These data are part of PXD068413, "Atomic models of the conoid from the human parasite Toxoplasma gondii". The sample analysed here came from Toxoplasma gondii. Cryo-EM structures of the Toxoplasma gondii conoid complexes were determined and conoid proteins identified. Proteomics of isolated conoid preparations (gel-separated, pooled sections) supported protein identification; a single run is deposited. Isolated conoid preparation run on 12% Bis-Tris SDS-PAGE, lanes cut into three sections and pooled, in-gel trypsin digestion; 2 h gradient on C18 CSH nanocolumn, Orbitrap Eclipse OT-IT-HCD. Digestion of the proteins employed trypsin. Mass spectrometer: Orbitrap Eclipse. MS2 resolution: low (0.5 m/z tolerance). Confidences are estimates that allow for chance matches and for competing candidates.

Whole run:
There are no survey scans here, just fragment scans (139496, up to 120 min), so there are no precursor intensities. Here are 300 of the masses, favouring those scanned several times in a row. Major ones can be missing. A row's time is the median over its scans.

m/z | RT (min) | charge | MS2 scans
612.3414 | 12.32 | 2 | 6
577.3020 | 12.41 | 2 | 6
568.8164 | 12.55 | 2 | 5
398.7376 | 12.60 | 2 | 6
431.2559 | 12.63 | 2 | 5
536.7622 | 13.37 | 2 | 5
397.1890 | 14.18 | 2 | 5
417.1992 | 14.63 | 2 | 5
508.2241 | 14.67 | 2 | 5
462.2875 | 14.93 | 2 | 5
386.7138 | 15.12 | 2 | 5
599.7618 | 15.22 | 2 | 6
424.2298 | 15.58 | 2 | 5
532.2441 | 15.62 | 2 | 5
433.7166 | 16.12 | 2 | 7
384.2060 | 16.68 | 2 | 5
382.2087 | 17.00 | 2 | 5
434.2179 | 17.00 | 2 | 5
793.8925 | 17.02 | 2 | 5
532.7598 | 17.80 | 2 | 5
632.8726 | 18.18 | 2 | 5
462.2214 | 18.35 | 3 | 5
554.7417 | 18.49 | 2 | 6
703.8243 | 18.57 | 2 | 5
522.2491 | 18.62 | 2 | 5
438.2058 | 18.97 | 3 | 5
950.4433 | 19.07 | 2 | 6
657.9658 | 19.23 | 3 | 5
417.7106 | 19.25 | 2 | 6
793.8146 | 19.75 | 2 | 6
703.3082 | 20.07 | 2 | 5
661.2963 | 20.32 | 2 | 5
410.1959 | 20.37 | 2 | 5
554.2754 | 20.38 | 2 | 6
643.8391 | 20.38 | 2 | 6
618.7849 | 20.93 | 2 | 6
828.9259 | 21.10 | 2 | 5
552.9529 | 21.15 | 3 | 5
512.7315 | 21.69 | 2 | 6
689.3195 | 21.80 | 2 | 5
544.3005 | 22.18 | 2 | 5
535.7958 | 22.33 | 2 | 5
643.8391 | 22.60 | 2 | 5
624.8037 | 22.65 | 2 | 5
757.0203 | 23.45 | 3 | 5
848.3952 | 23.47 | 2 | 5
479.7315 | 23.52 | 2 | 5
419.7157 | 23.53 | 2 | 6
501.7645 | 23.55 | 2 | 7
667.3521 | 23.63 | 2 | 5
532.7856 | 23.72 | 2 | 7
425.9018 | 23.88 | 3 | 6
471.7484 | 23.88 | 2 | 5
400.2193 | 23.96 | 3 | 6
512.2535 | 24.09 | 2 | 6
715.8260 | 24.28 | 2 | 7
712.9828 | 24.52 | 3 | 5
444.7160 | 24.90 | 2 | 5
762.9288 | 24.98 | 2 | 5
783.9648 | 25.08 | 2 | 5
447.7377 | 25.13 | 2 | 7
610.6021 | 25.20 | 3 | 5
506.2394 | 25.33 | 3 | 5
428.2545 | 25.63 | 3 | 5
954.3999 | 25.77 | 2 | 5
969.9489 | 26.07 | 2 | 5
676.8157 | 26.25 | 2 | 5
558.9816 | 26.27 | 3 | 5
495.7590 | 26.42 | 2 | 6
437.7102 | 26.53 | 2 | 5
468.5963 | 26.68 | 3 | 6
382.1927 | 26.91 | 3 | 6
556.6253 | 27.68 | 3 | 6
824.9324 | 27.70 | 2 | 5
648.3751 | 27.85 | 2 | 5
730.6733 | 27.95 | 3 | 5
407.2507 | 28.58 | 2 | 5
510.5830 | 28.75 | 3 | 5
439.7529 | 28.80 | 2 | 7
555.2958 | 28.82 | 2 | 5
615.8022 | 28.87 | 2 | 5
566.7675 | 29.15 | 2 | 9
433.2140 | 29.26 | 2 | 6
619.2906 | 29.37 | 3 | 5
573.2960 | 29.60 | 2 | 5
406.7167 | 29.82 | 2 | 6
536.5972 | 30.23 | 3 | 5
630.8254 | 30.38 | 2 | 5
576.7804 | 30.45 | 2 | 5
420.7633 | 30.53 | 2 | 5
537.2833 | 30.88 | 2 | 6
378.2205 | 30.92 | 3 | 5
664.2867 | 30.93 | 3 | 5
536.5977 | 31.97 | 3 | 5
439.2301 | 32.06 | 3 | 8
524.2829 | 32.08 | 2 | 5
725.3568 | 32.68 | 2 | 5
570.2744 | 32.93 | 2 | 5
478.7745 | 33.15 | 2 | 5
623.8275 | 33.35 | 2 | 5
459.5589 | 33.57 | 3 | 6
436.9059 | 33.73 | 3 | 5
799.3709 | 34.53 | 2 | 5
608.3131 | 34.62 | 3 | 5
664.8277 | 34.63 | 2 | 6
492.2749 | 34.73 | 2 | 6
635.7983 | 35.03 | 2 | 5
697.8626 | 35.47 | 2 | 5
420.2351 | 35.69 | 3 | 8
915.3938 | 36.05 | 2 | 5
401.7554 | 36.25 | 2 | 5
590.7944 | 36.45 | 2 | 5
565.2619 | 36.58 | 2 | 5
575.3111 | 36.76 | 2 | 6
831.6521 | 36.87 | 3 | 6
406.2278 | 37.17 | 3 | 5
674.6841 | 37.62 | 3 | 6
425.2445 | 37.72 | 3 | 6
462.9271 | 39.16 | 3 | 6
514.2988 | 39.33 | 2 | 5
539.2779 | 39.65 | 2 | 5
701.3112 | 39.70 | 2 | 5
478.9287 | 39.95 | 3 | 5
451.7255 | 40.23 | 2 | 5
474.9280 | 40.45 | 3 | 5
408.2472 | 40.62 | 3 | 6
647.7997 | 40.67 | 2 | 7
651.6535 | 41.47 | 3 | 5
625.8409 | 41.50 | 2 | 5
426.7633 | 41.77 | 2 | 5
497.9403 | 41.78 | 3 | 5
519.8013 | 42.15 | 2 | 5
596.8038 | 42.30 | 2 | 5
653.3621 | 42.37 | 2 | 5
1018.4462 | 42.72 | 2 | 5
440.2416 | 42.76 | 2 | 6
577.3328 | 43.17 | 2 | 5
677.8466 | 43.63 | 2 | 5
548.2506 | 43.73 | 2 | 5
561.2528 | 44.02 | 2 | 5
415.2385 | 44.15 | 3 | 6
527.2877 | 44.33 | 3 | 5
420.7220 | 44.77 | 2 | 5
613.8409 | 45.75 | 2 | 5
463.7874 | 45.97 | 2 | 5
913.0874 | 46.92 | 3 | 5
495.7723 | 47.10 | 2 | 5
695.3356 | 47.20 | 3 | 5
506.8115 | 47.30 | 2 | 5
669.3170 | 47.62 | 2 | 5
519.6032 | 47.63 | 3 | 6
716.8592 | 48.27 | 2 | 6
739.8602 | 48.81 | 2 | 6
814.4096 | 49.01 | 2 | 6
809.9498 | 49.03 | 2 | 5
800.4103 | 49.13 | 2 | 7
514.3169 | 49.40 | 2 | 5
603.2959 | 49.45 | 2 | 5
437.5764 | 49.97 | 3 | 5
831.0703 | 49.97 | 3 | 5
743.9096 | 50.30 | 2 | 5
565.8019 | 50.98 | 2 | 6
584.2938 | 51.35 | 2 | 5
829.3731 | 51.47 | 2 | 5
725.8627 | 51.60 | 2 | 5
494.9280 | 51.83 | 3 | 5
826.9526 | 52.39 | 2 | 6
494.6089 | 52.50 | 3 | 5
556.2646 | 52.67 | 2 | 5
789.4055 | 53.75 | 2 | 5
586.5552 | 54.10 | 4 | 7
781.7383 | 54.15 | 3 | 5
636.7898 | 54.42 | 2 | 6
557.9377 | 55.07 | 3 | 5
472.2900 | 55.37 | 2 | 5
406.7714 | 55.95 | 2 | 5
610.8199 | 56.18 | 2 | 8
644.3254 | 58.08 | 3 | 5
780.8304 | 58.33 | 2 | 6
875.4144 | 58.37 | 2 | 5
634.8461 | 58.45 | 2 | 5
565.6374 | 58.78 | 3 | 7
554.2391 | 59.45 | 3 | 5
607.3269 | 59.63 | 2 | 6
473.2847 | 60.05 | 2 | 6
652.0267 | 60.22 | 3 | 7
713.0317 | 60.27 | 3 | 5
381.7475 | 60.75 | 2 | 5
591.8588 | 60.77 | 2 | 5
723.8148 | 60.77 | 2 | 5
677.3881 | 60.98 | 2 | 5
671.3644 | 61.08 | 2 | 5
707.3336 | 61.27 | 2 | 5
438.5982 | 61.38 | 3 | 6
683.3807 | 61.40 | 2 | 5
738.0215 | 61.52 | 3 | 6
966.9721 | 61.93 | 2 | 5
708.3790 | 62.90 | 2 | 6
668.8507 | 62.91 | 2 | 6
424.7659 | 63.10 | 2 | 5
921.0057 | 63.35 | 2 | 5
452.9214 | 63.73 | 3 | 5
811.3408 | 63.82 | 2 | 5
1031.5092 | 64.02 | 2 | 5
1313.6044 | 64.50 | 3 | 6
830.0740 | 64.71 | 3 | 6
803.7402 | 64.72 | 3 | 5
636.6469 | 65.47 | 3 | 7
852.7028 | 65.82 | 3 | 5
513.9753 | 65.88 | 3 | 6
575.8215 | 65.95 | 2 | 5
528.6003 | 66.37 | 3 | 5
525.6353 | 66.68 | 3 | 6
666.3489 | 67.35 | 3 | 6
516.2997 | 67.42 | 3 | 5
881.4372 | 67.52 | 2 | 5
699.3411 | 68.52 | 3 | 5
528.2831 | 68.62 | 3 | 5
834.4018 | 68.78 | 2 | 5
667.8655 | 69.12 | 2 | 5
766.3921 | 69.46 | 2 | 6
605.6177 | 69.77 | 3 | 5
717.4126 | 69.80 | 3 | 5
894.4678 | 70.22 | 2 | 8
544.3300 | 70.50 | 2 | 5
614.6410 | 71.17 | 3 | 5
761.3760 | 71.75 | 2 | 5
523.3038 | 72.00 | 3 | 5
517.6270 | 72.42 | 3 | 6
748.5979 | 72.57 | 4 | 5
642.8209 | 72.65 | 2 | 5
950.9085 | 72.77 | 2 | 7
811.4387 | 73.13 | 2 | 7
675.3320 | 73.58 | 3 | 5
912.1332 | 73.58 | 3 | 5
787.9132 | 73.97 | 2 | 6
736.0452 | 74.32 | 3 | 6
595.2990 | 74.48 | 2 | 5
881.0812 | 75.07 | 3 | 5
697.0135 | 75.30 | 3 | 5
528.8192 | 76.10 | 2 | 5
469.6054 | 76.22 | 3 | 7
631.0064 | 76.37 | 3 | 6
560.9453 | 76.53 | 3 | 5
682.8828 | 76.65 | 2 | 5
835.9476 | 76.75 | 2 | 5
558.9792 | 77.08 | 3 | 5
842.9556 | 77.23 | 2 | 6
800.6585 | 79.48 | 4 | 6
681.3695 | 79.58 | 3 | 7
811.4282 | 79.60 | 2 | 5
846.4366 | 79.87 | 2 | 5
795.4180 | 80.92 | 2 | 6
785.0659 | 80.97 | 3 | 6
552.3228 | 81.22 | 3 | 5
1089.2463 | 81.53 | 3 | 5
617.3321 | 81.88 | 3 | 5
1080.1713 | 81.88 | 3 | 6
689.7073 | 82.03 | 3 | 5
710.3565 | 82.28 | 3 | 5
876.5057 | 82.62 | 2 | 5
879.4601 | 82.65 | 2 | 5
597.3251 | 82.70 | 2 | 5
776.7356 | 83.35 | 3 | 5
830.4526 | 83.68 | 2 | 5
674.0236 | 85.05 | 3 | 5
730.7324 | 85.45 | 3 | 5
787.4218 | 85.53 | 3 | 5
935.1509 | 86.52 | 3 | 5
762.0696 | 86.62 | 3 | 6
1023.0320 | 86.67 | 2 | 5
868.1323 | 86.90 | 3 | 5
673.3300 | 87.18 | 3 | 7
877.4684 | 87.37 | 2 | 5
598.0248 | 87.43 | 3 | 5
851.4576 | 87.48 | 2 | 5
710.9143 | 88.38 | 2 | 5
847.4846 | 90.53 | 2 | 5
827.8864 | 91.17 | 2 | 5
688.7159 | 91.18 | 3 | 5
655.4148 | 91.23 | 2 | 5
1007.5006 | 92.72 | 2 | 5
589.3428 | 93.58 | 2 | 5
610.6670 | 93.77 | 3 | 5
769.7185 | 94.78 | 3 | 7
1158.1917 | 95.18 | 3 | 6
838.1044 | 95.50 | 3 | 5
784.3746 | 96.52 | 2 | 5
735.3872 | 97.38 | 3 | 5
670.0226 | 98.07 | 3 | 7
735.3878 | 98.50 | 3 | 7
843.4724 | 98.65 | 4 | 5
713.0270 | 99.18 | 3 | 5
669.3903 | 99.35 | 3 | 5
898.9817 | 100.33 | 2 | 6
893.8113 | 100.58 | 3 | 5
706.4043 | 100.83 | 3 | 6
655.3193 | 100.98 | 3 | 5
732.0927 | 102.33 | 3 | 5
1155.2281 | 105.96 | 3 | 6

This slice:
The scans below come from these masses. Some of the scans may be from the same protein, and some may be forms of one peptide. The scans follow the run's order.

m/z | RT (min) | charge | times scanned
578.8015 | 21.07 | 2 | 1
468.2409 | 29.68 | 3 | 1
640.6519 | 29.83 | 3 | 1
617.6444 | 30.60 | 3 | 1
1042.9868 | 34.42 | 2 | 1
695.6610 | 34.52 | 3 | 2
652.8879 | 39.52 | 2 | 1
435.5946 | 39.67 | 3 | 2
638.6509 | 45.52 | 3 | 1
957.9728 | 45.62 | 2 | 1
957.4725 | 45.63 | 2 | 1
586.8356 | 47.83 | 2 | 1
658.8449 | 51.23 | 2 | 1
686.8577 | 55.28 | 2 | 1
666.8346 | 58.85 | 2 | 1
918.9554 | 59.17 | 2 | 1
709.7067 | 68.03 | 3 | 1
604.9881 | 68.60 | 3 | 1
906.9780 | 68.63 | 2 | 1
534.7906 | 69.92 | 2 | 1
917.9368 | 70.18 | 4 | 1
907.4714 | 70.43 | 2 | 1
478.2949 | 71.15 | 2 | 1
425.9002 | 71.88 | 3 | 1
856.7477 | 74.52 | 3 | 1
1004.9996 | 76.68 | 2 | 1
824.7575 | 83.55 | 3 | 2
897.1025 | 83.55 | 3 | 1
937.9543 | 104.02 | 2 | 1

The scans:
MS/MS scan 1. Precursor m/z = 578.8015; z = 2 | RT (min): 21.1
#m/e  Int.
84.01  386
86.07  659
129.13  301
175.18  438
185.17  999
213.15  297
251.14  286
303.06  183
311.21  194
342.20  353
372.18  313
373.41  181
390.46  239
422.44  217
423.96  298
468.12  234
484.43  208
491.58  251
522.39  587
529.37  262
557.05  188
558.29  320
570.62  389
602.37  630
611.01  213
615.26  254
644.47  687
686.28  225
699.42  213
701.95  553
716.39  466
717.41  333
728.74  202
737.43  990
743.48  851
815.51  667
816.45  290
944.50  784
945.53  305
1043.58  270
Leading candidate: IVEVNPDTNR
Match confidence: 0.99
Source protein: Oxidoreductase, 2OG-Fe(II) oxygenase family protein (TGRH88_015260, A0A7J6KCL5)
Ion assignments:
m/z 175.18: y1
m/z 185.17: a2
m/z 213.15: b2
m/z 342.20: b3
m/z 522.39: y9++
m/z 602.37: y5
m/z 699.42: y6-NH3
m/z 716.39: y6
m/z 815.51: y7
m/z 816.45: y7 M+1
m/z 944.50: y8
m/z 945.53: y8 M+1
m/z 1043.58: y9

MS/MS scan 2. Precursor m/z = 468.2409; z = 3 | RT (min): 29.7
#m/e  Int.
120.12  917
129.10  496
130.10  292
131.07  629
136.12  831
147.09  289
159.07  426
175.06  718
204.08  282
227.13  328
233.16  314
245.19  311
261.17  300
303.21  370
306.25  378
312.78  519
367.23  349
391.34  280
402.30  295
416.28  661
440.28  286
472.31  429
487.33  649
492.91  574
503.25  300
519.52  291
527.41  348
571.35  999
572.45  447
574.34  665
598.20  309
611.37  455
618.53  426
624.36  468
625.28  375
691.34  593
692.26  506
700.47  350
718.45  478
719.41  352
Leading candidate: SAFIADASHTVQR
Match confidence: 0.99
Source protein: EF hand domain-containing protein (TGME49_216620, A0A125YJZ8)
Ion assignments:
m/z 120.12: immonium F
m/z 131.07: a2
m/z 159.07: b2
m/z 175.06: y1
m/z 303.21: y2
m/z 306.25: b3
m/z 402.30: y3
m/z 492.91: y9++
m/z 503.25: y4

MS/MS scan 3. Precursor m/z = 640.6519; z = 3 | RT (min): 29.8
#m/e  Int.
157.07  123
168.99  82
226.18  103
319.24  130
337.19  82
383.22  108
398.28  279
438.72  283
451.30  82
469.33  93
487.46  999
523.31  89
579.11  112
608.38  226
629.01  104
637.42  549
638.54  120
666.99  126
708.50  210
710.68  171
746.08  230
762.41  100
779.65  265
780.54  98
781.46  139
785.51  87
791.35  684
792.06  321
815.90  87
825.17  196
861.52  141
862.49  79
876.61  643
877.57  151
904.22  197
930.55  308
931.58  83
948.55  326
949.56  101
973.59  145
Leading candidate: IGTSAASGVADDDRVSAATR
Match confidence: 0.99
Source protein: EF hand domain-containing protein (TGME49_216620, A0A125YJZ8)
Ion assignments:
m/z 157.07: y1-H2O
m/z 523.31: b12++
m/z 666.99: y13++
m/z 708.50: b15++
m/z 710.68: y14++
m/z 746.08: y15++
m/z 781.46: y16++
m/z 825.17: y17++
m/z 904.22: y19++
m/z 930.55: b11
m/z 931.58: b11 M+1

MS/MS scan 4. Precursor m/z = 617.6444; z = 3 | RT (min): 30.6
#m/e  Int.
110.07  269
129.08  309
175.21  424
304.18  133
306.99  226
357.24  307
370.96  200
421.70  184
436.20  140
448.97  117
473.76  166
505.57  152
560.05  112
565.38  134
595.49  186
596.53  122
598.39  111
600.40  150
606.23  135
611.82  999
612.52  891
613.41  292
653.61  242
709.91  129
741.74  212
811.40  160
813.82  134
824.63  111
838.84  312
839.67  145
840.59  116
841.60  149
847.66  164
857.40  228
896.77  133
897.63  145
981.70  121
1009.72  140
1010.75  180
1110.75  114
Leading candidate: EQNGRQERLEAHVER
Match confidence: 0.90
Source protein: Tyrosine specific protein phosphatases domain-containing protein (TGME49_305790, S8F1R5)
Ion assignments:
m/z 110.07: immonium H
m/z 175.21: y1
m/z 304.18: y2
m/z 357.24: b6++
m/z 370.96: y6++
m/z 421.70: b7++
m/z 505.57: y8++
m/z 611.82: parent-H2O+++
m/z 838.84: b14++
m/z 1009.72: y8

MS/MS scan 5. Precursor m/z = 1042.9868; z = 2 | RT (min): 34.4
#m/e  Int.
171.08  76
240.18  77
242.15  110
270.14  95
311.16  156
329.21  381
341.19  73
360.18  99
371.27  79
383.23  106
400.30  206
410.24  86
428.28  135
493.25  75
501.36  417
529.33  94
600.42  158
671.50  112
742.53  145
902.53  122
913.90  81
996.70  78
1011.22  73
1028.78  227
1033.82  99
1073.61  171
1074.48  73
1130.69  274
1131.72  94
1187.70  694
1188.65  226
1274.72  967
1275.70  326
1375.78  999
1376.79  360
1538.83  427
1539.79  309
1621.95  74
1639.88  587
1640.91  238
Leading candidate: ASTSVTYTSGGGNC(cam)AAVTAGPR
Match confidence: 0.99
Source protein: Oxidoreductase, 2OG-Fe(II) oxygenase family protein (TGRH88_015260, A0A7J6KCL5)
Ion assignments:
m/z 242.15: b3-H2O
m/z 311.16: y3-H2O
m/z 329.21: y3 or b4-H2O
m/z 383.23: y4-NH3
m/z 400.30: y4
m/z 428.28: b5-H2O
m/z 501.36: y5
m/z 529.33: b6-H2O
m/z 600.42: y6
m/z 671.50: y7
m/z 742.53: y8
m/z 902.53: y9
m/z 913.90: y19++
m/z 1033.82: parent-H2O++
m/z 1073.61: y11
m/z 1074.48: y11 M+1
m/z 1130.69: y12
m/z 1131.72: y12 M+1
m/z 1187.70: y13
m/z 1188.65: y13 M+1
m/z 1274.72: y14
m/z 1275.70: y14 M+1
m/z 1375.78: y15
m/z 1376.79: y15 M+1
m/z 1538.83: y16
m/z 1539.79: y16 M+1
m/z 1621.95: y17-H2O
m/z 1639.88: y17
m/z 1640.91: y17 M+1

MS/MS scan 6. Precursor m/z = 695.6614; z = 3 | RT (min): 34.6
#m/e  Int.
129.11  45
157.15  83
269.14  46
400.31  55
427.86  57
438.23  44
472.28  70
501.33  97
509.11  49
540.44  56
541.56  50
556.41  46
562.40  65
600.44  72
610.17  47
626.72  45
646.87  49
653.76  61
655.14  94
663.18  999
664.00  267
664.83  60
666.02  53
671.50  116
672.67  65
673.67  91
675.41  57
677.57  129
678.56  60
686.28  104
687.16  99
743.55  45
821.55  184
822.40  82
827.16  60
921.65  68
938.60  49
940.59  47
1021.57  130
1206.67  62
Same neutral mass as scan 5, at another charge and at about the same time. Recurring here: scan 5's y4, y5, y6 and y7.
Leading candidate: ASTSVTYTSGGGNC(cam)AAVTAGPR
Match confidence: 0.60
Source protein: Oxidoreductase, 2OG-Fe(II) oxygenase family protein (TGRH88_015260, A0A7J6KCL5), if the peptide is right
Ion assignments:
m/z 157.15: y1-H2O
m/z 400.31: y4
m/z 501.33: y5
m/z 509.11: y10++
m/z 600.44: y6
m/z 663.18: b14-H2O++
m/z 671.50: y7
m/z 672.67: y7 M+1
m/z 743.55: b16++

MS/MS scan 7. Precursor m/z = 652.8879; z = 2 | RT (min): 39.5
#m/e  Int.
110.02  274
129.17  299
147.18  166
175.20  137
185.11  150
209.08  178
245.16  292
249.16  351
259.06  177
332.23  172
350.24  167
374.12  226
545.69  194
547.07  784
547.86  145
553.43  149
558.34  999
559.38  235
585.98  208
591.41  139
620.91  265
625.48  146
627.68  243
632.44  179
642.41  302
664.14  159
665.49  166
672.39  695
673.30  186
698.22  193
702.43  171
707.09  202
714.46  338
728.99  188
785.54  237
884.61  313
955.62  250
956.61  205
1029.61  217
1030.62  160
Leading candidate: VLHAGLPTLAGQK
Match confidence: 0.99
Source protein: Oxidoreductase, 2OG-Fe(II) oxygenase family protein (TGRH88_015260, A0A7J6KCL5)
Ion assignments:
m/z 110.02: immonium H
m/z 129.17: y1-H2O
m/z 147.18: y1
m/z 185.11: a2
m/z 332.23: y3 or b3-H2O
m/z 350.24: b3
m/z 547.07: y11++
m/z 591.41: b6
m/z 714.46: y7
m/z 884.61: y9
m/z 955.62: y10

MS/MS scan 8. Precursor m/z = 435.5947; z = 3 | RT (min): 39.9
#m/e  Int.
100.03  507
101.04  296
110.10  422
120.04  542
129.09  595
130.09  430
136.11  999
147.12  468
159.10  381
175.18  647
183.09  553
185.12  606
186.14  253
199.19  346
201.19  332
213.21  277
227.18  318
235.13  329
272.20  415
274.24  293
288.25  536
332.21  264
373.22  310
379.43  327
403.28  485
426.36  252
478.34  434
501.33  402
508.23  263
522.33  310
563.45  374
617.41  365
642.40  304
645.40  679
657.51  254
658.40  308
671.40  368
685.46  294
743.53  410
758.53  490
Leading candidate: VLHAGLPTLAGQK
Match confidence: 0.99
Source protein: Oxidoreductase, 2OG-Fe(II) oxygenase family protein (TGRH88_015260, A0A7J6KCL5)
Ion assignments:
m/z 110.10: immonium H
m/z 129.09: y1-H2O
m/z 147.12: y1
m/z 185.12: a2
m/z 213.21: b2
m/z 332.21: y3
m/z 403.28: y4
m/z 478.34: b5 or y10++
m/z 617.41: y6

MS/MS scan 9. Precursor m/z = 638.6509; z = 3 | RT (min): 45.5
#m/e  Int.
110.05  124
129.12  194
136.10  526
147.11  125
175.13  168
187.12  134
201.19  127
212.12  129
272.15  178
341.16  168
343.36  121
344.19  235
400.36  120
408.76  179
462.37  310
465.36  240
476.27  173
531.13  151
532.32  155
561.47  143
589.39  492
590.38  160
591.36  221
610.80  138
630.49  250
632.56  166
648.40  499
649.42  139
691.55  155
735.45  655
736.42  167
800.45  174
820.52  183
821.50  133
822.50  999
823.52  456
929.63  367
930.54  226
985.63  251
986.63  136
Leading candidate: GPLHALPNEYSSGESLSR
Match confidence: 0.99
Source protein: Oxidoreductase, 2OG-Fe(II) oxygenase family protein (TGRH88_015260, A0A7J6KCL5)
Ion assignments:
m/z 110.05: immonium H
m/z 136.10: immonium Y
m/z 175.13: y1
m/z 462.37: y4
m/z 465.36: b9++
m/z 476.27: b5
m/z 589.39: b6
m/z 591.36: y5
m/z 648.40: y6
m/z 649.42: y6 M+1
m/z 735.45: y7
m/z 736.42: y7 M+1
m/z 800.45: b8
m/z 822.50: y8
m/z 823.52: y8 M+1
m/z 985.63: y9
m/z 986.63: y9 M+1

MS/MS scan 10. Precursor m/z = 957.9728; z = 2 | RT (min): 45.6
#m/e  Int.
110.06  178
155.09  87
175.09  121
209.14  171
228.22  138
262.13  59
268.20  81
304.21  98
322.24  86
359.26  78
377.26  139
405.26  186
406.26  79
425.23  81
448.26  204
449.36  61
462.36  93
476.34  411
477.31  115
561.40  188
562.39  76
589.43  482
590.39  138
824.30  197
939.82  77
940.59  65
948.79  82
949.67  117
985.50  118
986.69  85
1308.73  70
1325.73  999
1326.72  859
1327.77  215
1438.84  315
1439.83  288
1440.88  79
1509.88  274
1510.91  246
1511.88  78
Leading candidate: GPLHALPNEYSSGESLSR at M+1
Match confidence: 0.99
Source protein: Oxidoreductase, 2OG-Fe(II) oxygenase family protein (TGRH88_015260, A0A7J6KCL5)
Ion assignments:
m/z 110.06: immonium H
m/z 155.09: b2
m/z 175.09: y1
m/z 262.13: y2
m/z 268.20: b3
m/z 377.26: a4
m/z 405.26: b4
m/z 448.26: a5
m/z 462.36: y4
m/z 476.34: b5
m/z 477.31: b5 M+1
m/z 561.40: a6
m/z 589.43: b6
m/z 590.39: b6 M+1
m/z 824.30: y15++
m/z 948.79: parent-H2O++
m/z 985.50: y9
m/z 986.69: y9 M+1
m/z 1308.73: y12-NH3
m/z 1325.73: y12
m/z 1326.72: y12 M+1
m/z 1438.84: y13
m/z 1439.83: y13 M+1
m/z 1509.88: y14
m/z 1510.91: y14 M+1

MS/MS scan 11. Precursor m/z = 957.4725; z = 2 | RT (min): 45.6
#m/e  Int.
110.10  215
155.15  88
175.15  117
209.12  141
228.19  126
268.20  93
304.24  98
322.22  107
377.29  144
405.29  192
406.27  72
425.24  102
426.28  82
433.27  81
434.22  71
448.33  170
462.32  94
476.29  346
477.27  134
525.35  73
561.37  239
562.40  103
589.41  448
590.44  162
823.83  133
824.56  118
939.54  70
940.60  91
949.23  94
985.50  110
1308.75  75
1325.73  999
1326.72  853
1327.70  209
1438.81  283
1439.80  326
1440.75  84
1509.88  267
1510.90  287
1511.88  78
Same neutral mass as scan 9, at another charge and at about the same time. Shared peaks include that scan's b5, b6, y1, y4 and y9.
Leading candidate: GPLHALPNEYSSGESLSR
Match confidence: 0.99
Source protein: Oxidoreductase, 2OG-Fe(II) oxygenase family protein (TGRH88_015260, A0A7J6KCL5)
Ion assignments:
m/z 110.10: immonium H
m/z 155.15: b2
m/z 175.15: y1
m/z 268.20: b3
m/z 377.29: a4
m/z 405.29: b4
m/z 406.27: b4 M+1
m/z 448.33: a5
m/z 462.32: y4
m/z 476.29: b5
m/z 477.27: b5 M+1
m/z 561.37: a6
m/z 589.41: b6
m/z 590.44: b6 M+1
m/z 823.83: y15++
m/z 985.50: y9
m/z 1308.75: y12-NH3
m/z 1325.73: y12
m/z 1326.72: y12 M+1
m/z 1438.81: y13
m/z 1509.88: y14
m/z 1510.90: y14 M+1

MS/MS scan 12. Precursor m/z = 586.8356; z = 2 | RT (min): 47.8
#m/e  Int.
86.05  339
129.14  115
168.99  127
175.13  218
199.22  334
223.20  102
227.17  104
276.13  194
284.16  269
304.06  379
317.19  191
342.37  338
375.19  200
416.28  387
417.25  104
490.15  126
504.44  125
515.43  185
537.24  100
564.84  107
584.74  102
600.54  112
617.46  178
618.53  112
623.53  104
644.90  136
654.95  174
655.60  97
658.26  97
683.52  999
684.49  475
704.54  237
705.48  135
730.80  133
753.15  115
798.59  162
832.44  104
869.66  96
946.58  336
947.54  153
Leading candidate: LLNQSLELSR
Match confidence: 0.99
Source protein: EF hand domain-containing protein (TGME49_216620, A0A125YJZ8)
Ion assignments:
m/z 175.13: y1
m/z 199.22: a2
m/z 227.17: b2
m/z 375.19: y3
m/z 504.44: y4
m/z 617.46: y5
m/z 704.54: y6
m/z 705.48: y6 M+1
m/z 798.59: b7
m/z 832.44: y7
m/z 946.58: y8
m/z 947.54: y8 M+1

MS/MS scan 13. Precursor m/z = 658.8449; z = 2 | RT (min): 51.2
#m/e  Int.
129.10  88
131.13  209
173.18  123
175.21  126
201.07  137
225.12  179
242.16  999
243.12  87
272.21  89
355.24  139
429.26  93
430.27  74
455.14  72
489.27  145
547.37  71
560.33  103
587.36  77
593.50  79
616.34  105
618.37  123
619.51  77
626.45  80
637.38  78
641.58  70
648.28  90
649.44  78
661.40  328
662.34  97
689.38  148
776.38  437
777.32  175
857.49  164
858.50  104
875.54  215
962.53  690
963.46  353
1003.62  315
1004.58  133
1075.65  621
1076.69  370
Leading candidate: LSIGAGEAALSGDR
Match confidence: 0.99
Source protein: EF hand domain-containing protein (TGME49_216620, A0A125YJZ8)
Ion assignments:
m/z 173.18: a2
m/z 175.21: y1
m/z 201.07: b2
m/z 272.21: y2-H2O
m/z 429.26: y9-H2O++
m/z 547.37: y5
m/z 593.50: y13-H2O++
m/z 618.37: y6
m/z 689.38: y7
m/z 857.49: y9-H2O
m/z 875.54: y9
m/z 1003.62: y11
m/z 1004.58: y11 M+1

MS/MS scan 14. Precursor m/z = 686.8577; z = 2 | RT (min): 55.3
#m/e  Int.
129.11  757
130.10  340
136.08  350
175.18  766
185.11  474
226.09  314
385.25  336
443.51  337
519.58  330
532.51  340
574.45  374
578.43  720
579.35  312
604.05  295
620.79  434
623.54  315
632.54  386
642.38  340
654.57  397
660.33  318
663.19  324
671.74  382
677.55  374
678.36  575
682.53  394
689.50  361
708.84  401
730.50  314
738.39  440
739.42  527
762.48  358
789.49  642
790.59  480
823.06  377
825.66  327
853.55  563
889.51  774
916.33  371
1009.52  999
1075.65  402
Leading candidate: SPLSVSLDADAAAR
Match confidence: 0.99
Source protein: EF hand domain-containing protein (TGME49_216620, A0A125YJZ8)
Ion assignments:
m/z 175.18: y1
m/z 185.11: b2
m/z 385.25: b4
m/z 574.45: y6
m/z 689.50: y7
m/z 889.51: y9
m/z 1075.65: y11

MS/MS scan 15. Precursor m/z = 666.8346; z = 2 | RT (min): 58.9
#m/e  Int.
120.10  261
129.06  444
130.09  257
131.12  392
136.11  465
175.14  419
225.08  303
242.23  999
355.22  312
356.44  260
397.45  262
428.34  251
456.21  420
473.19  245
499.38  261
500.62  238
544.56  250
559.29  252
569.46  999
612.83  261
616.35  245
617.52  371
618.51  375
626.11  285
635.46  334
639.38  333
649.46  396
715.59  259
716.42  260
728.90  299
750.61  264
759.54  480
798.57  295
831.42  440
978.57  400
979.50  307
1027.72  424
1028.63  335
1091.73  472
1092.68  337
Leading candidate: LQLFDM(ox)PPEAR
Match confidence: 0.99
Source protein: EF hand domain-containing protein (TGME49_216620, A0A125YJZ8)
Ion assignments:
m/z 120.10: immonium F
m/z 175.14: y1
m/z 242.23: b2
m/z 355.22: b3
m/z 569.46: y5
m/z 617.52: b5
m/z 716.42: y6
m/z 831.42: y7
m/z 978.57: y8
m/z 979.50: y8 M+1
m/z 1091.73: y9
m/z 1092.68: y9 M+1

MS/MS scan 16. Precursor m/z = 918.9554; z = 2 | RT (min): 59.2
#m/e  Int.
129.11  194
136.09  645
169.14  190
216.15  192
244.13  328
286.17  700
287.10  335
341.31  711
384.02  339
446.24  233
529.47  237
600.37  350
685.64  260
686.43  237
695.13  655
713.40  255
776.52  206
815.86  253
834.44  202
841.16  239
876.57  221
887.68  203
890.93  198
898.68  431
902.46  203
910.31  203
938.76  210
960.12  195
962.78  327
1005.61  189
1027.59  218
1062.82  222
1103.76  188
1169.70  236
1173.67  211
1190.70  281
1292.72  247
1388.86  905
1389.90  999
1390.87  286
Leading candidate: ADVYPTNAEYLATSPPK
Match confidence: 0.99
Source protein: EF hand domain-containing protein (TGME49_216620, A0A125YJZ8)
Ion assignments:
m/z 129.11: y1-H2O
m/z 136.09: immonium Y
m/z 169.14: b2-H2O
m/z 244.13: y2
m/z 286.17: b3
m/z 341.31: y3
m/z 529.47: y5
m/z 600.37: y6
m/z 695.13: y13++
m/z 713.40: y7
m/z 776.52: y14++
m/z 876.57: y8
m/z 910.31: parent-H2O++
m/z 1005.61: y9
m/z 1173.67: y11-NH3
m/z 1190.70: y11
m/z 1388.86: y13

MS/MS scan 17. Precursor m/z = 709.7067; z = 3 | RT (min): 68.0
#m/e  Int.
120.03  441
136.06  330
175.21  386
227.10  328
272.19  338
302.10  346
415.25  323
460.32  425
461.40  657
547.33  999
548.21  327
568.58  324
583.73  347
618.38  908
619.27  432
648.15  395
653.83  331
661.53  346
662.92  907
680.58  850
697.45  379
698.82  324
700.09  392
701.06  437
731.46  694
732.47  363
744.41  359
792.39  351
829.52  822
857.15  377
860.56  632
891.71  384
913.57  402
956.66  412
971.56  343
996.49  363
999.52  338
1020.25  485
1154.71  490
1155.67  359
Leading candidate: DGELSRPGLATGIELASSTPR
Match confidence: 0.99
Source protein: EF hand domain-containing protein (TGME49_216620, A0A125YJZ8)
Ion assignments:
m/z 175.21: y1
m/z 272.19: y2
m/z 302.10: b3
m/z 415.25: b4
m/z 460.32: y4
m/z 547.33: y5
m/z 548.21: y5 M+1
m/z 618.38: y6
m/z 619.27: y6 M+1
m/z 698.82: b14++
m/z 731.46: y7
m/z 732.47: y7 M+1
m/z 857.15: y17++
m/z 860.56: y8
m/z 913.57: y18++
m/z 996.49: b10
m/z 1154.71: b12
m/z 1155.67: b12 M+1

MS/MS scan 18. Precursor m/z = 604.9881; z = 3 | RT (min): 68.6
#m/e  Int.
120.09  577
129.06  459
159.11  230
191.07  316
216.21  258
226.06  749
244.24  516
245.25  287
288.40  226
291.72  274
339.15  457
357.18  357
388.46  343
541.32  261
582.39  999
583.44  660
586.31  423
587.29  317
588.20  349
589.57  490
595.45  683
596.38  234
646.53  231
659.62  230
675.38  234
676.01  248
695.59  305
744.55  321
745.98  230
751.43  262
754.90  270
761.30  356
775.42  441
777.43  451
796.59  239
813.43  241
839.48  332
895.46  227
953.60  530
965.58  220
Leading candidate: FASPTEGAVNGSLPQLPK
Match confidence: 0.90
Source protein: Oxidoreductase, 2OG-Fe(II) oxygenase family protein (TGRH88_015260, A0A7J6KCL5)
Ion assignments:
m/z 120.09: immonium F
m/z 129.06: y1-H2O
m/z 191.07: a2
m/z 244.24: y2
m/z 291.72: y5++
m/z 357.18: y3
m/z 582.39: y5
m/z 646.53: y13-H2O++
m/z 695.59: y6
m/z 754.90: y15++
m/z 761.30: b8
m/z 839.48: y8
m/z 953.60: y9

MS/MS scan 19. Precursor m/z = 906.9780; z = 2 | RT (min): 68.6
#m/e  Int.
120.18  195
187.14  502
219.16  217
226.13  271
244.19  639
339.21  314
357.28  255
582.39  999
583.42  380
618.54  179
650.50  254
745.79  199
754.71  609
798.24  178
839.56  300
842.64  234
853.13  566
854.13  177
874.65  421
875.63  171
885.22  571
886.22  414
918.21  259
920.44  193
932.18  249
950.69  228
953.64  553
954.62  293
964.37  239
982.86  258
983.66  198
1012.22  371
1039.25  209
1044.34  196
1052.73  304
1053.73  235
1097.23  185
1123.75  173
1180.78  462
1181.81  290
The same neutral mass as scan 18, at another charge and at about the same time. The peaks in common include scan 18's y2, y3, y5, y8, y9 and y15++.
Leading candidate: FASPTEGAVNGSLPQLPK
Match confidence: 0.99
Source protein: Oxidoreductase, 2OG-Fe(II) oxygenase family protein (TGRH88_015260, A0A7J6KCL5)
Ion assignments:
m/z 219.16: b2
m/z 226.13: y2-H2O
m/z 244.19: y2
m/z 339.21: y3-H2O
m/z 357.28: y3
m/z 582.39: y5
m/z 583.42: y5 M+1
m/z 754.71: y15++
m/z 798.24: y16++
m/z 839.56: y8
m/z 953.64: y9
m/z 954.62: y9 M+1
m/z 1052.73: y10
m/z 1053.73: y10 M+1
m/z 1123.75: y11
m/z 1180.78: y12
m/z 1181.81: y12 M+1

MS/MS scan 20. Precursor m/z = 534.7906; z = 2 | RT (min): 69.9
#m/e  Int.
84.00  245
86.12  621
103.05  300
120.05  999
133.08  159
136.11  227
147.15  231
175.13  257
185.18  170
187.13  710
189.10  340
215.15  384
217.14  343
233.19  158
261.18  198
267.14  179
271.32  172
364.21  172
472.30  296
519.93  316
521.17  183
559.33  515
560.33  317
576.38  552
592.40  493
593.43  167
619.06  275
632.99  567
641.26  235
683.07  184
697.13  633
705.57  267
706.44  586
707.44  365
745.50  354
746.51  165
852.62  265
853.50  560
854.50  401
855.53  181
Leading candidate: SEFIAFLNK
Match confidence: 0.99
Source protein: EF hand domain-containing protein (TGME49_216620, A0A125YJZ8)
Ion assignments:
m/z 86.12: immonium L/I
m/z 120.05: immonium F
m/z 147.15: y1
m/z 189.10: a2
m/z 217.14: b2
m/z 261.18: y2
m/z 364.21: b3
m/z 592.40: y5
m/z 593.43: y5 M+1
m/z 705.57: y6
m/z 852.62: y7

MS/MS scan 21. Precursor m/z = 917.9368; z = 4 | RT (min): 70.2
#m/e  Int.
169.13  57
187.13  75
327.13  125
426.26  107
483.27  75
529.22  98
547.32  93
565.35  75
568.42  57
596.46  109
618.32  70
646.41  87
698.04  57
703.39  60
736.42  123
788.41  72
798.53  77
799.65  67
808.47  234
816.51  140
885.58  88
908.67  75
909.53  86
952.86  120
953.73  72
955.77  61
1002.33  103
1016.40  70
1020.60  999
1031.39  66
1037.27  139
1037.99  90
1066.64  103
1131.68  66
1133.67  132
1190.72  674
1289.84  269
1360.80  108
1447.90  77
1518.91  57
Leading candidate: no peptide assigned

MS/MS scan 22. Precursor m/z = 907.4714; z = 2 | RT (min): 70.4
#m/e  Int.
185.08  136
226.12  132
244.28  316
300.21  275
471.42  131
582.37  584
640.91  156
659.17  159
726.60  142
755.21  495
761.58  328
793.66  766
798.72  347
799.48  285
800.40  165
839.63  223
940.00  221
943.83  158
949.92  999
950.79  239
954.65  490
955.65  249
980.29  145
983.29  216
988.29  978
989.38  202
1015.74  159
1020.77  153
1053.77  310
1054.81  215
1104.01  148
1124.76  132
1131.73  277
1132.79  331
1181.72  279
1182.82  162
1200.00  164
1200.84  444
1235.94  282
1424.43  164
Relative to scan 18, the neutral mass is about 0.99 Da heavier. Recurring here: that scan's b8, y2, y5, y8 and y15++.
Leading candidate: FASPTEGAVN(deam)GSLPQLPK
Match confidence: 0.98
Source protein: Oxidoreductase, 2OG-Fe(II) oxygenase family protein (TGRH88_015260, A0A7J6KCL5)
Ion assignments:
m/z 244.28: y2
m/z 582.37: y5
m/z 755.21: y15++
m/z 761.58: b8
m/z 798.72: y16++
m/z 839.63: y8
m/z 954.65: y9
m/z 955.65: y9 M+1
m/z 1053.77: y10
m/z 1054.81: y10 M+1
m/z 1124.76: y11
m/z 1181.72: y12
m/z 1182.82: y12 M+1

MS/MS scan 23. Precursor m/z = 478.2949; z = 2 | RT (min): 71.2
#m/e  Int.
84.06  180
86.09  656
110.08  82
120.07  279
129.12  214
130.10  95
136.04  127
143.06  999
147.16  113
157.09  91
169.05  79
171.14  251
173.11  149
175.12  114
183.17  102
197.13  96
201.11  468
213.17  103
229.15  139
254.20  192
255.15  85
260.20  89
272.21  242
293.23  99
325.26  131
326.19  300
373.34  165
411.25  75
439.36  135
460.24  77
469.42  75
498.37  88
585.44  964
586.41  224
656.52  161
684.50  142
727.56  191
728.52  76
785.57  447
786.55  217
Leading candidate: GITVPDLLK
Match confidence: 0.99
Source protein: EF hand domain-containing protein (TGME49_216620, A0A125YJZ8)
Ion assignments:
m/z 86.09: immonium L/I
m/z 129.12: y1-H2O
m/z 143.06: a2
m/z 147.16: y1
m/z 171.14: b2
m/z 254.20: b3-H2O
m/z 260.20: y2
m/z 272.21: b3
m/z 293.23: y5++
m/z 373.34: y3
m/z 469.42: parent-H2O++
m/z 585.44: y5
m/z 586.41: y5 M+1
m/z 684.50: y6
m/z 785.57: y7
m/z 786.55: y7 M+1

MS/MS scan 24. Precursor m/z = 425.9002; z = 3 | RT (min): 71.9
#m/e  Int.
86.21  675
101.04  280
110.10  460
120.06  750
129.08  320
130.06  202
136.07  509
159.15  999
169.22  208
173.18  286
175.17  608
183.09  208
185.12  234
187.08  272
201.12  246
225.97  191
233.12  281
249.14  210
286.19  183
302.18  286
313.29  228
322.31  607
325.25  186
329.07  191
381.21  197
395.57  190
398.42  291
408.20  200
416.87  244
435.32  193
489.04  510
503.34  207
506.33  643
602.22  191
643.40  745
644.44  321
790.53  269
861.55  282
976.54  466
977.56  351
Leading candidate: LSVDAFHAFIR
Match confidence: 0.99
Source protein: EF hand domain-containing protein (TGME49_216620, A0A125YJZ8)
Ion assignments:
m/z 86.21: immonium L/I
m/z 110.10: immonium H
m/z 120.06: immonium F
m/z 173.18: a2
m/z 175.17: y1
m/z 183.09: b2-H2O
m/z 201.12: b2
m/z 322.31: y5++
m/z 395.57: y6++
m/z 435.32: y3
m/z 489.04: y8++
m/z 506.33: y4
m/z 643.40: y5
m/z 644.44: y5 M+1
m/z 790.53: y6
m/z 861.55: y7
m/z 976.54: y8
m/z 977.56: y8 M+1

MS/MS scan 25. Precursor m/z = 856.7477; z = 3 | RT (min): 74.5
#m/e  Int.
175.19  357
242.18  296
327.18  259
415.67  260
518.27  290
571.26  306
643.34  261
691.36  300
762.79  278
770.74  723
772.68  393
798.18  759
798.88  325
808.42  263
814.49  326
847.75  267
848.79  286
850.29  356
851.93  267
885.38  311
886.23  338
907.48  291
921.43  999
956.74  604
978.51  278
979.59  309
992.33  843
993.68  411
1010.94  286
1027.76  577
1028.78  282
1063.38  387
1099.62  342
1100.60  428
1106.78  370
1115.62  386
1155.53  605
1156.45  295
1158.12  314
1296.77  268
Leading candidate: ASTPSAAAAAAAAAEAAVHASEASSSSPR
Match confidence: 0.99
Source protein: EF hand domain-containing protein (TGME49_216620, A0A125YJZ8)
Ion assignments:
m/z 175.19: y1
m/z 242.18: b3-H2O
m/z 643.34: y13++
m/z 691.36: y7
m/z 770.74: y26+++
m/z 814.49: y17++
m/z 850.29: y18++
m/z 885.38: y19++
m/z 907.48: y9
m/z 921.43: y20++
m/z 956.74: y21++
m/z 978.51: y10
m/z 992.33: y22++
m/z 1027.76: y23++
m/z 1063.38: y24++
m/z 1106.78: y25++
m/z 1115.62: y11
m/z 1155.53: y26++

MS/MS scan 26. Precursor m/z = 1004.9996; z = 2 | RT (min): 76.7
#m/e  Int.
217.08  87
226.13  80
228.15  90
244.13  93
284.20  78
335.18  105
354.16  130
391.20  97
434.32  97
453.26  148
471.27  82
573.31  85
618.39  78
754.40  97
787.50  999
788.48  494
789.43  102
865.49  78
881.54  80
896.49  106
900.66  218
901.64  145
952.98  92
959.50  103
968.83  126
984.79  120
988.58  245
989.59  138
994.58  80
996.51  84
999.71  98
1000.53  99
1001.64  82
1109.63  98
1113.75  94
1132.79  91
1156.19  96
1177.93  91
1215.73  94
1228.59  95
Leading candidate: AGVQDFYDNVIPQQVSTK
Match confidence: 0.99
Source protein: EF hand domain-containing protein (TGME49_216620, A0A125YJZ8)
Ion assignments:
m/z 228.15: b3
m/z 335.18: y3
m/z 434.32: y4
m/z 453.26: b5-H2O
m/z 471.27: b5
m/z 618.39: b6
m/z 787.50: y7
m/z 788.48: y7 M+1
m/z 896.49: b8
m/z 900.66: y8
m/z 901.64: y8 M+1
m/z 999.71: y9
m/z 1109.63: b10
m/z 1113.75: y10

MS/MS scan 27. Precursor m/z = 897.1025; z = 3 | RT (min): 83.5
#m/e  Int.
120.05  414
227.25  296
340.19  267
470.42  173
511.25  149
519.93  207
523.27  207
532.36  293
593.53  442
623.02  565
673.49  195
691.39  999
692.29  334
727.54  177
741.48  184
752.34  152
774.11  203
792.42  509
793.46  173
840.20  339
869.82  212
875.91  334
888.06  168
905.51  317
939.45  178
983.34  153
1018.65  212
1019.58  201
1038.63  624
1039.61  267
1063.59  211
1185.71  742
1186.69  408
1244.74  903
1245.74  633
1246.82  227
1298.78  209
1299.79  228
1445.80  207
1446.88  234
Leading candidate: LM(ox)IHESPDVFIM(ox)PELLTPATC(cam)DK
Match confidence: 0.99
Source protein: Oxidoreductase, 2OG-Fe(II) oxygenase family protein (TGRH88_015260, A0A7J6KCL5)
Ion assignments:
m/z 120.05: immonium F
m/z 470.42: b8++
m/z 511.25: b4
m/z 519.93: b9++
m/z 523.27: y4
m/z 593.53: b10++
m/z 623.02: y11++
m/z 673.49: y6-H2O
m/z 691.39: y6
m/z 692.29: y6 M+1
m/z 727.54: b6
m/z 792.42: y7
m/z 793.46: y7 M+1
m/z 875.91: y15++
m/z 905.51: y8
m/z 939.45: b8
m/z 1018.65: y9
m/z 1038.63: b9
m/z 1039.61: b9 M+1
m/z 1185.71: b10
m/z 1186.69: b10 M+1
m/z 1244.74: y11
m/z 1245.74: y11 M+1
m/z 1298.78: b11
m/z 1445.80: b12
m/z 1446.88: b12 M+1

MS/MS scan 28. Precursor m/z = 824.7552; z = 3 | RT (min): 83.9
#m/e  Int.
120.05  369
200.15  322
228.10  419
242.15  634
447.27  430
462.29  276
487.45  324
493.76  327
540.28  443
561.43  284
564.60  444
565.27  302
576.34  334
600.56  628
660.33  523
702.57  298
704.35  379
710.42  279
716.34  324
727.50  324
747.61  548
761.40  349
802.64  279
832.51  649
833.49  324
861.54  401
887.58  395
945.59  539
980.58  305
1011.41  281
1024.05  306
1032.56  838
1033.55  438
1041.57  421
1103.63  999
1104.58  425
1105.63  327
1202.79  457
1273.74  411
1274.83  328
Leading candidate: GAIASSASAAQAAAAAVASLQQEGGTGR
Match confidence: 0.90
Source protein: EF hand domain-containing protein (TGME49_216620, A0A125YJZ8)
Ion assignments:
m/z 242.15: b3
m/z 447.27: y5
m/z 487.45: b6
m/z 565.27: b14++
m/z 576.34: y6
m/z 600.56: b15++
m/z 704.35: y7
m/z 716.34: b9
m/z 832.51: y8
m/z 833.49: y8 M+1
m/z 945.59: y9
m/z 1032.56: y10
m/z 1033.55: y10 M+1
m/z 1103.63: y11
m/z 1104.58: y11 M+1
m/z 1202.79: y12
m/z 1273.74: y13
m/z 1274.83: y13 M+1

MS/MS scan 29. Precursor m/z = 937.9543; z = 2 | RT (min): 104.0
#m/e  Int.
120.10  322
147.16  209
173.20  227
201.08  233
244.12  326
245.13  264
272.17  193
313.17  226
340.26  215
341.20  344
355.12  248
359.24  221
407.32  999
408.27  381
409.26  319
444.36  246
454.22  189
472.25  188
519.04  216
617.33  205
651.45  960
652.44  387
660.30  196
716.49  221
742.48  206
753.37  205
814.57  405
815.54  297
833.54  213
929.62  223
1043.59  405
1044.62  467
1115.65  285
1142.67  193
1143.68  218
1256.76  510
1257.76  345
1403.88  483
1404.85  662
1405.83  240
Leading candidate: N(deam)GVSLFNVNDYPFPYK
Match confidence: 0.98
Source protein: Ribosomal protein L15, putative (TGME49_253800, S8GIU7)
Ion assignments:
m/z 120.10: immonium F
m/z 147.16: y1
m/z 173.20: b2
m/z 244.12: a3
m/z 272.17: b3
m/z 341.20: b4-H2O
m/z 359.24: b4
m/z 407.32: y3
m/z 408.27: y3 M+1
m/z 444.36: a5
m/z 454.22: b5-H2O
m/z 472.25: b5
m/z 651.45: y5
m/z 652.44: y5 M+1
m/z 716.49: b7-NH3
m/z 814.57: y6
m/z 929.62: y7
m/z 1043.59: y8
m/z 1044.62: b10-NH3
m/z 1142.67: y9
m/z 1256.76: y10
m/z 1257.76: y10 M+1
m/z 1403.88: y11

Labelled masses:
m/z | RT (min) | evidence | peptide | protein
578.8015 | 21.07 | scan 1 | IVEVNPDTNR | Oxidoreductase, 2OG-Fe(II) oxygenase family protein (A0A7J6KCL5)
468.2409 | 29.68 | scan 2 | SAFIADASHTVQR | EF hand domain-containing protein (A0A125YJZ8)
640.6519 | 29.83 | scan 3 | IGTSAASGVADDDRVSAATR | EF hand domain-containing protein (A0A125YJZ8)
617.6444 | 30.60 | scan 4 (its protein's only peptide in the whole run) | EQNGRQERLEAHVER | Tyrosine specific protein phosphatases domain-containing protein (S8F1R5) (rests on one peptide)
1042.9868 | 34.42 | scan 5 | ASTSVTYTSGGGNC(cam)AAVTAGPR | Oxidoreductase, 2OG-Fe(II) oxygenase family protein (A0A7J6KCL5)
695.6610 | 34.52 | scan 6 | ASTSVTYTSGGGNC(cam)AAVTAGPR (uncertain) | Oxidoreductase, 2OG-Fe(II) oxygenase family protein (A0A7J6KCL5), if the peptide is right
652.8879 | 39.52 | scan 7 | VLHAGLPTLAGQK | Oxidoreductase, 2OG-Fe(II) oxygenase family protein (A0A7J6KCL5)
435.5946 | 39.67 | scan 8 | VLHAGLPTLAGQK | Oxidoreductase, 2OG-Fe(II) oxygenase family protein (A0A7J6KCL5)
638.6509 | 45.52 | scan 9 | GPLHALPNEYSSGESLSR | Oxidoreductase, 2OG-Fe(II) oxygenase family protein (A0A7J6KCL5)
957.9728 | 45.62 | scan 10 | GPLHALPNEYSSGESLSR at M+1 | Oxidoreductase, 2OG-Fe(II) oxygenase family protein (A0A7J6KCL5)
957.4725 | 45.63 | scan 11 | GPLHALPNEYSSGESLSR | Oxidoreductase, 2OG-Fe(II) oxygenase family protein (A0A7J6KCL5)
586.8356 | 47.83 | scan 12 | LLNQSLELSR | EF hand domain-containing protein (A0A125YJZ8)
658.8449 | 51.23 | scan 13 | LSIGAGEAALSGDR | EF hand domain-containing protein (A0A125YJZ8)
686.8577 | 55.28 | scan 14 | SPLSVSLDADAAAR | EF hand domain-containing protein (A0A125YJZ8)
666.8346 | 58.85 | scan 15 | LQLFDM(ox)PPEAR | EF hand domain-containing protein (A0A125YJZ8)
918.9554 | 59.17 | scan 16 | ADVYPTNAEYLATSPPK | EF hand domain-containing protein (A0A125YJZ8)
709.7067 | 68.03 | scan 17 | DGELSRPGLATGIELASSTPR | EF hand domain-containing protein (A0A125YJZ8)
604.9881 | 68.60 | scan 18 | FASPTEGAVNGSLPQLPK | Oxidoreductase, 2OG-Fe(II) oxygenase family protein (A0A7J6KCL5)
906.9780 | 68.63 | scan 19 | FASPTEGAVNGSLPQLPK | Oxidoreductase, 2OG-Fe(II) oxygenase family protein (A0A7J6KCL5)
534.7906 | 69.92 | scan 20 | SEFIAFLNK | EF hand domain-containing protein (A0A125YJZ8)
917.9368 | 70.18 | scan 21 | not assigned | -
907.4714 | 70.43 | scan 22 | FASPTEGAVN(deam)GSLPQLPK | Oxidoreductase, 2OG-Fe(II) oxygenase family protein (A0A7J6KCL5)
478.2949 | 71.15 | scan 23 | GITVPDLLK | EF hand domain-containing protein (A0A125YJZ8)
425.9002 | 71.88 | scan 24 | LSVDAFHAFIR | EF hand domain-containing protein (A0A125YJZ8)
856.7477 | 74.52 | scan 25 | ASTPSAAAAAAAAAEAAVHASEASSSSPR | EF hand domain-containing protein (A0A125YJZ8)
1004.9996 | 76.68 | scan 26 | AGVQDFYDNVIPQQVSTK | EF hand domain-containing protein (A0A125YJZ8)
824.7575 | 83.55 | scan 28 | GAIASSASAAQAAAAAVASLQQEGGTGR | EF hand domain-containing protein (A0A125YJZ8)
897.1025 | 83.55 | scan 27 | LM(ox)IHESPDVFIM(ox)PELLTPATC(cam)DK | Oxidoreductase, 2OG-Fe(II) oxygenase family protein (A0A7J6KCL5)
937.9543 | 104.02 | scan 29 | N(deam)GVSLFNVNDYPFPYK | Ribosomal protein L15, putative (S8GIU7)

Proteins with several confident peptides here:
- Scans 1, 5, 7, 8, 9, 10, 11, 18, 19, 22 and 27: 6 peptides of Oxidoreductase, 2OG-Fe(II) oxygenase family protein (TGRH88_015260, A0A7J6KCL5). These scans cover residues 459-468, 477-499, 516-533, 638-650, 664-681 and 771-792 of its 967 residues. Scan 6 may belong here too.
- Scans 2, 3, 12, 13, 14, 15, 16, 17, 20, 23, 24, 25, 26 and 28: 14 peptides of EF hand domain-containing protein (TGME49_216620, A0A125YJZ8). These scans cover residues 45-73, 136-163, 181-194, 467-477, 526-539, 1330-1340, 1358-1370, 1632-1652, 2409-2417, 2448-2456, 2621-2640, 2679-2696 and 2700-2726 of its 3700 residues.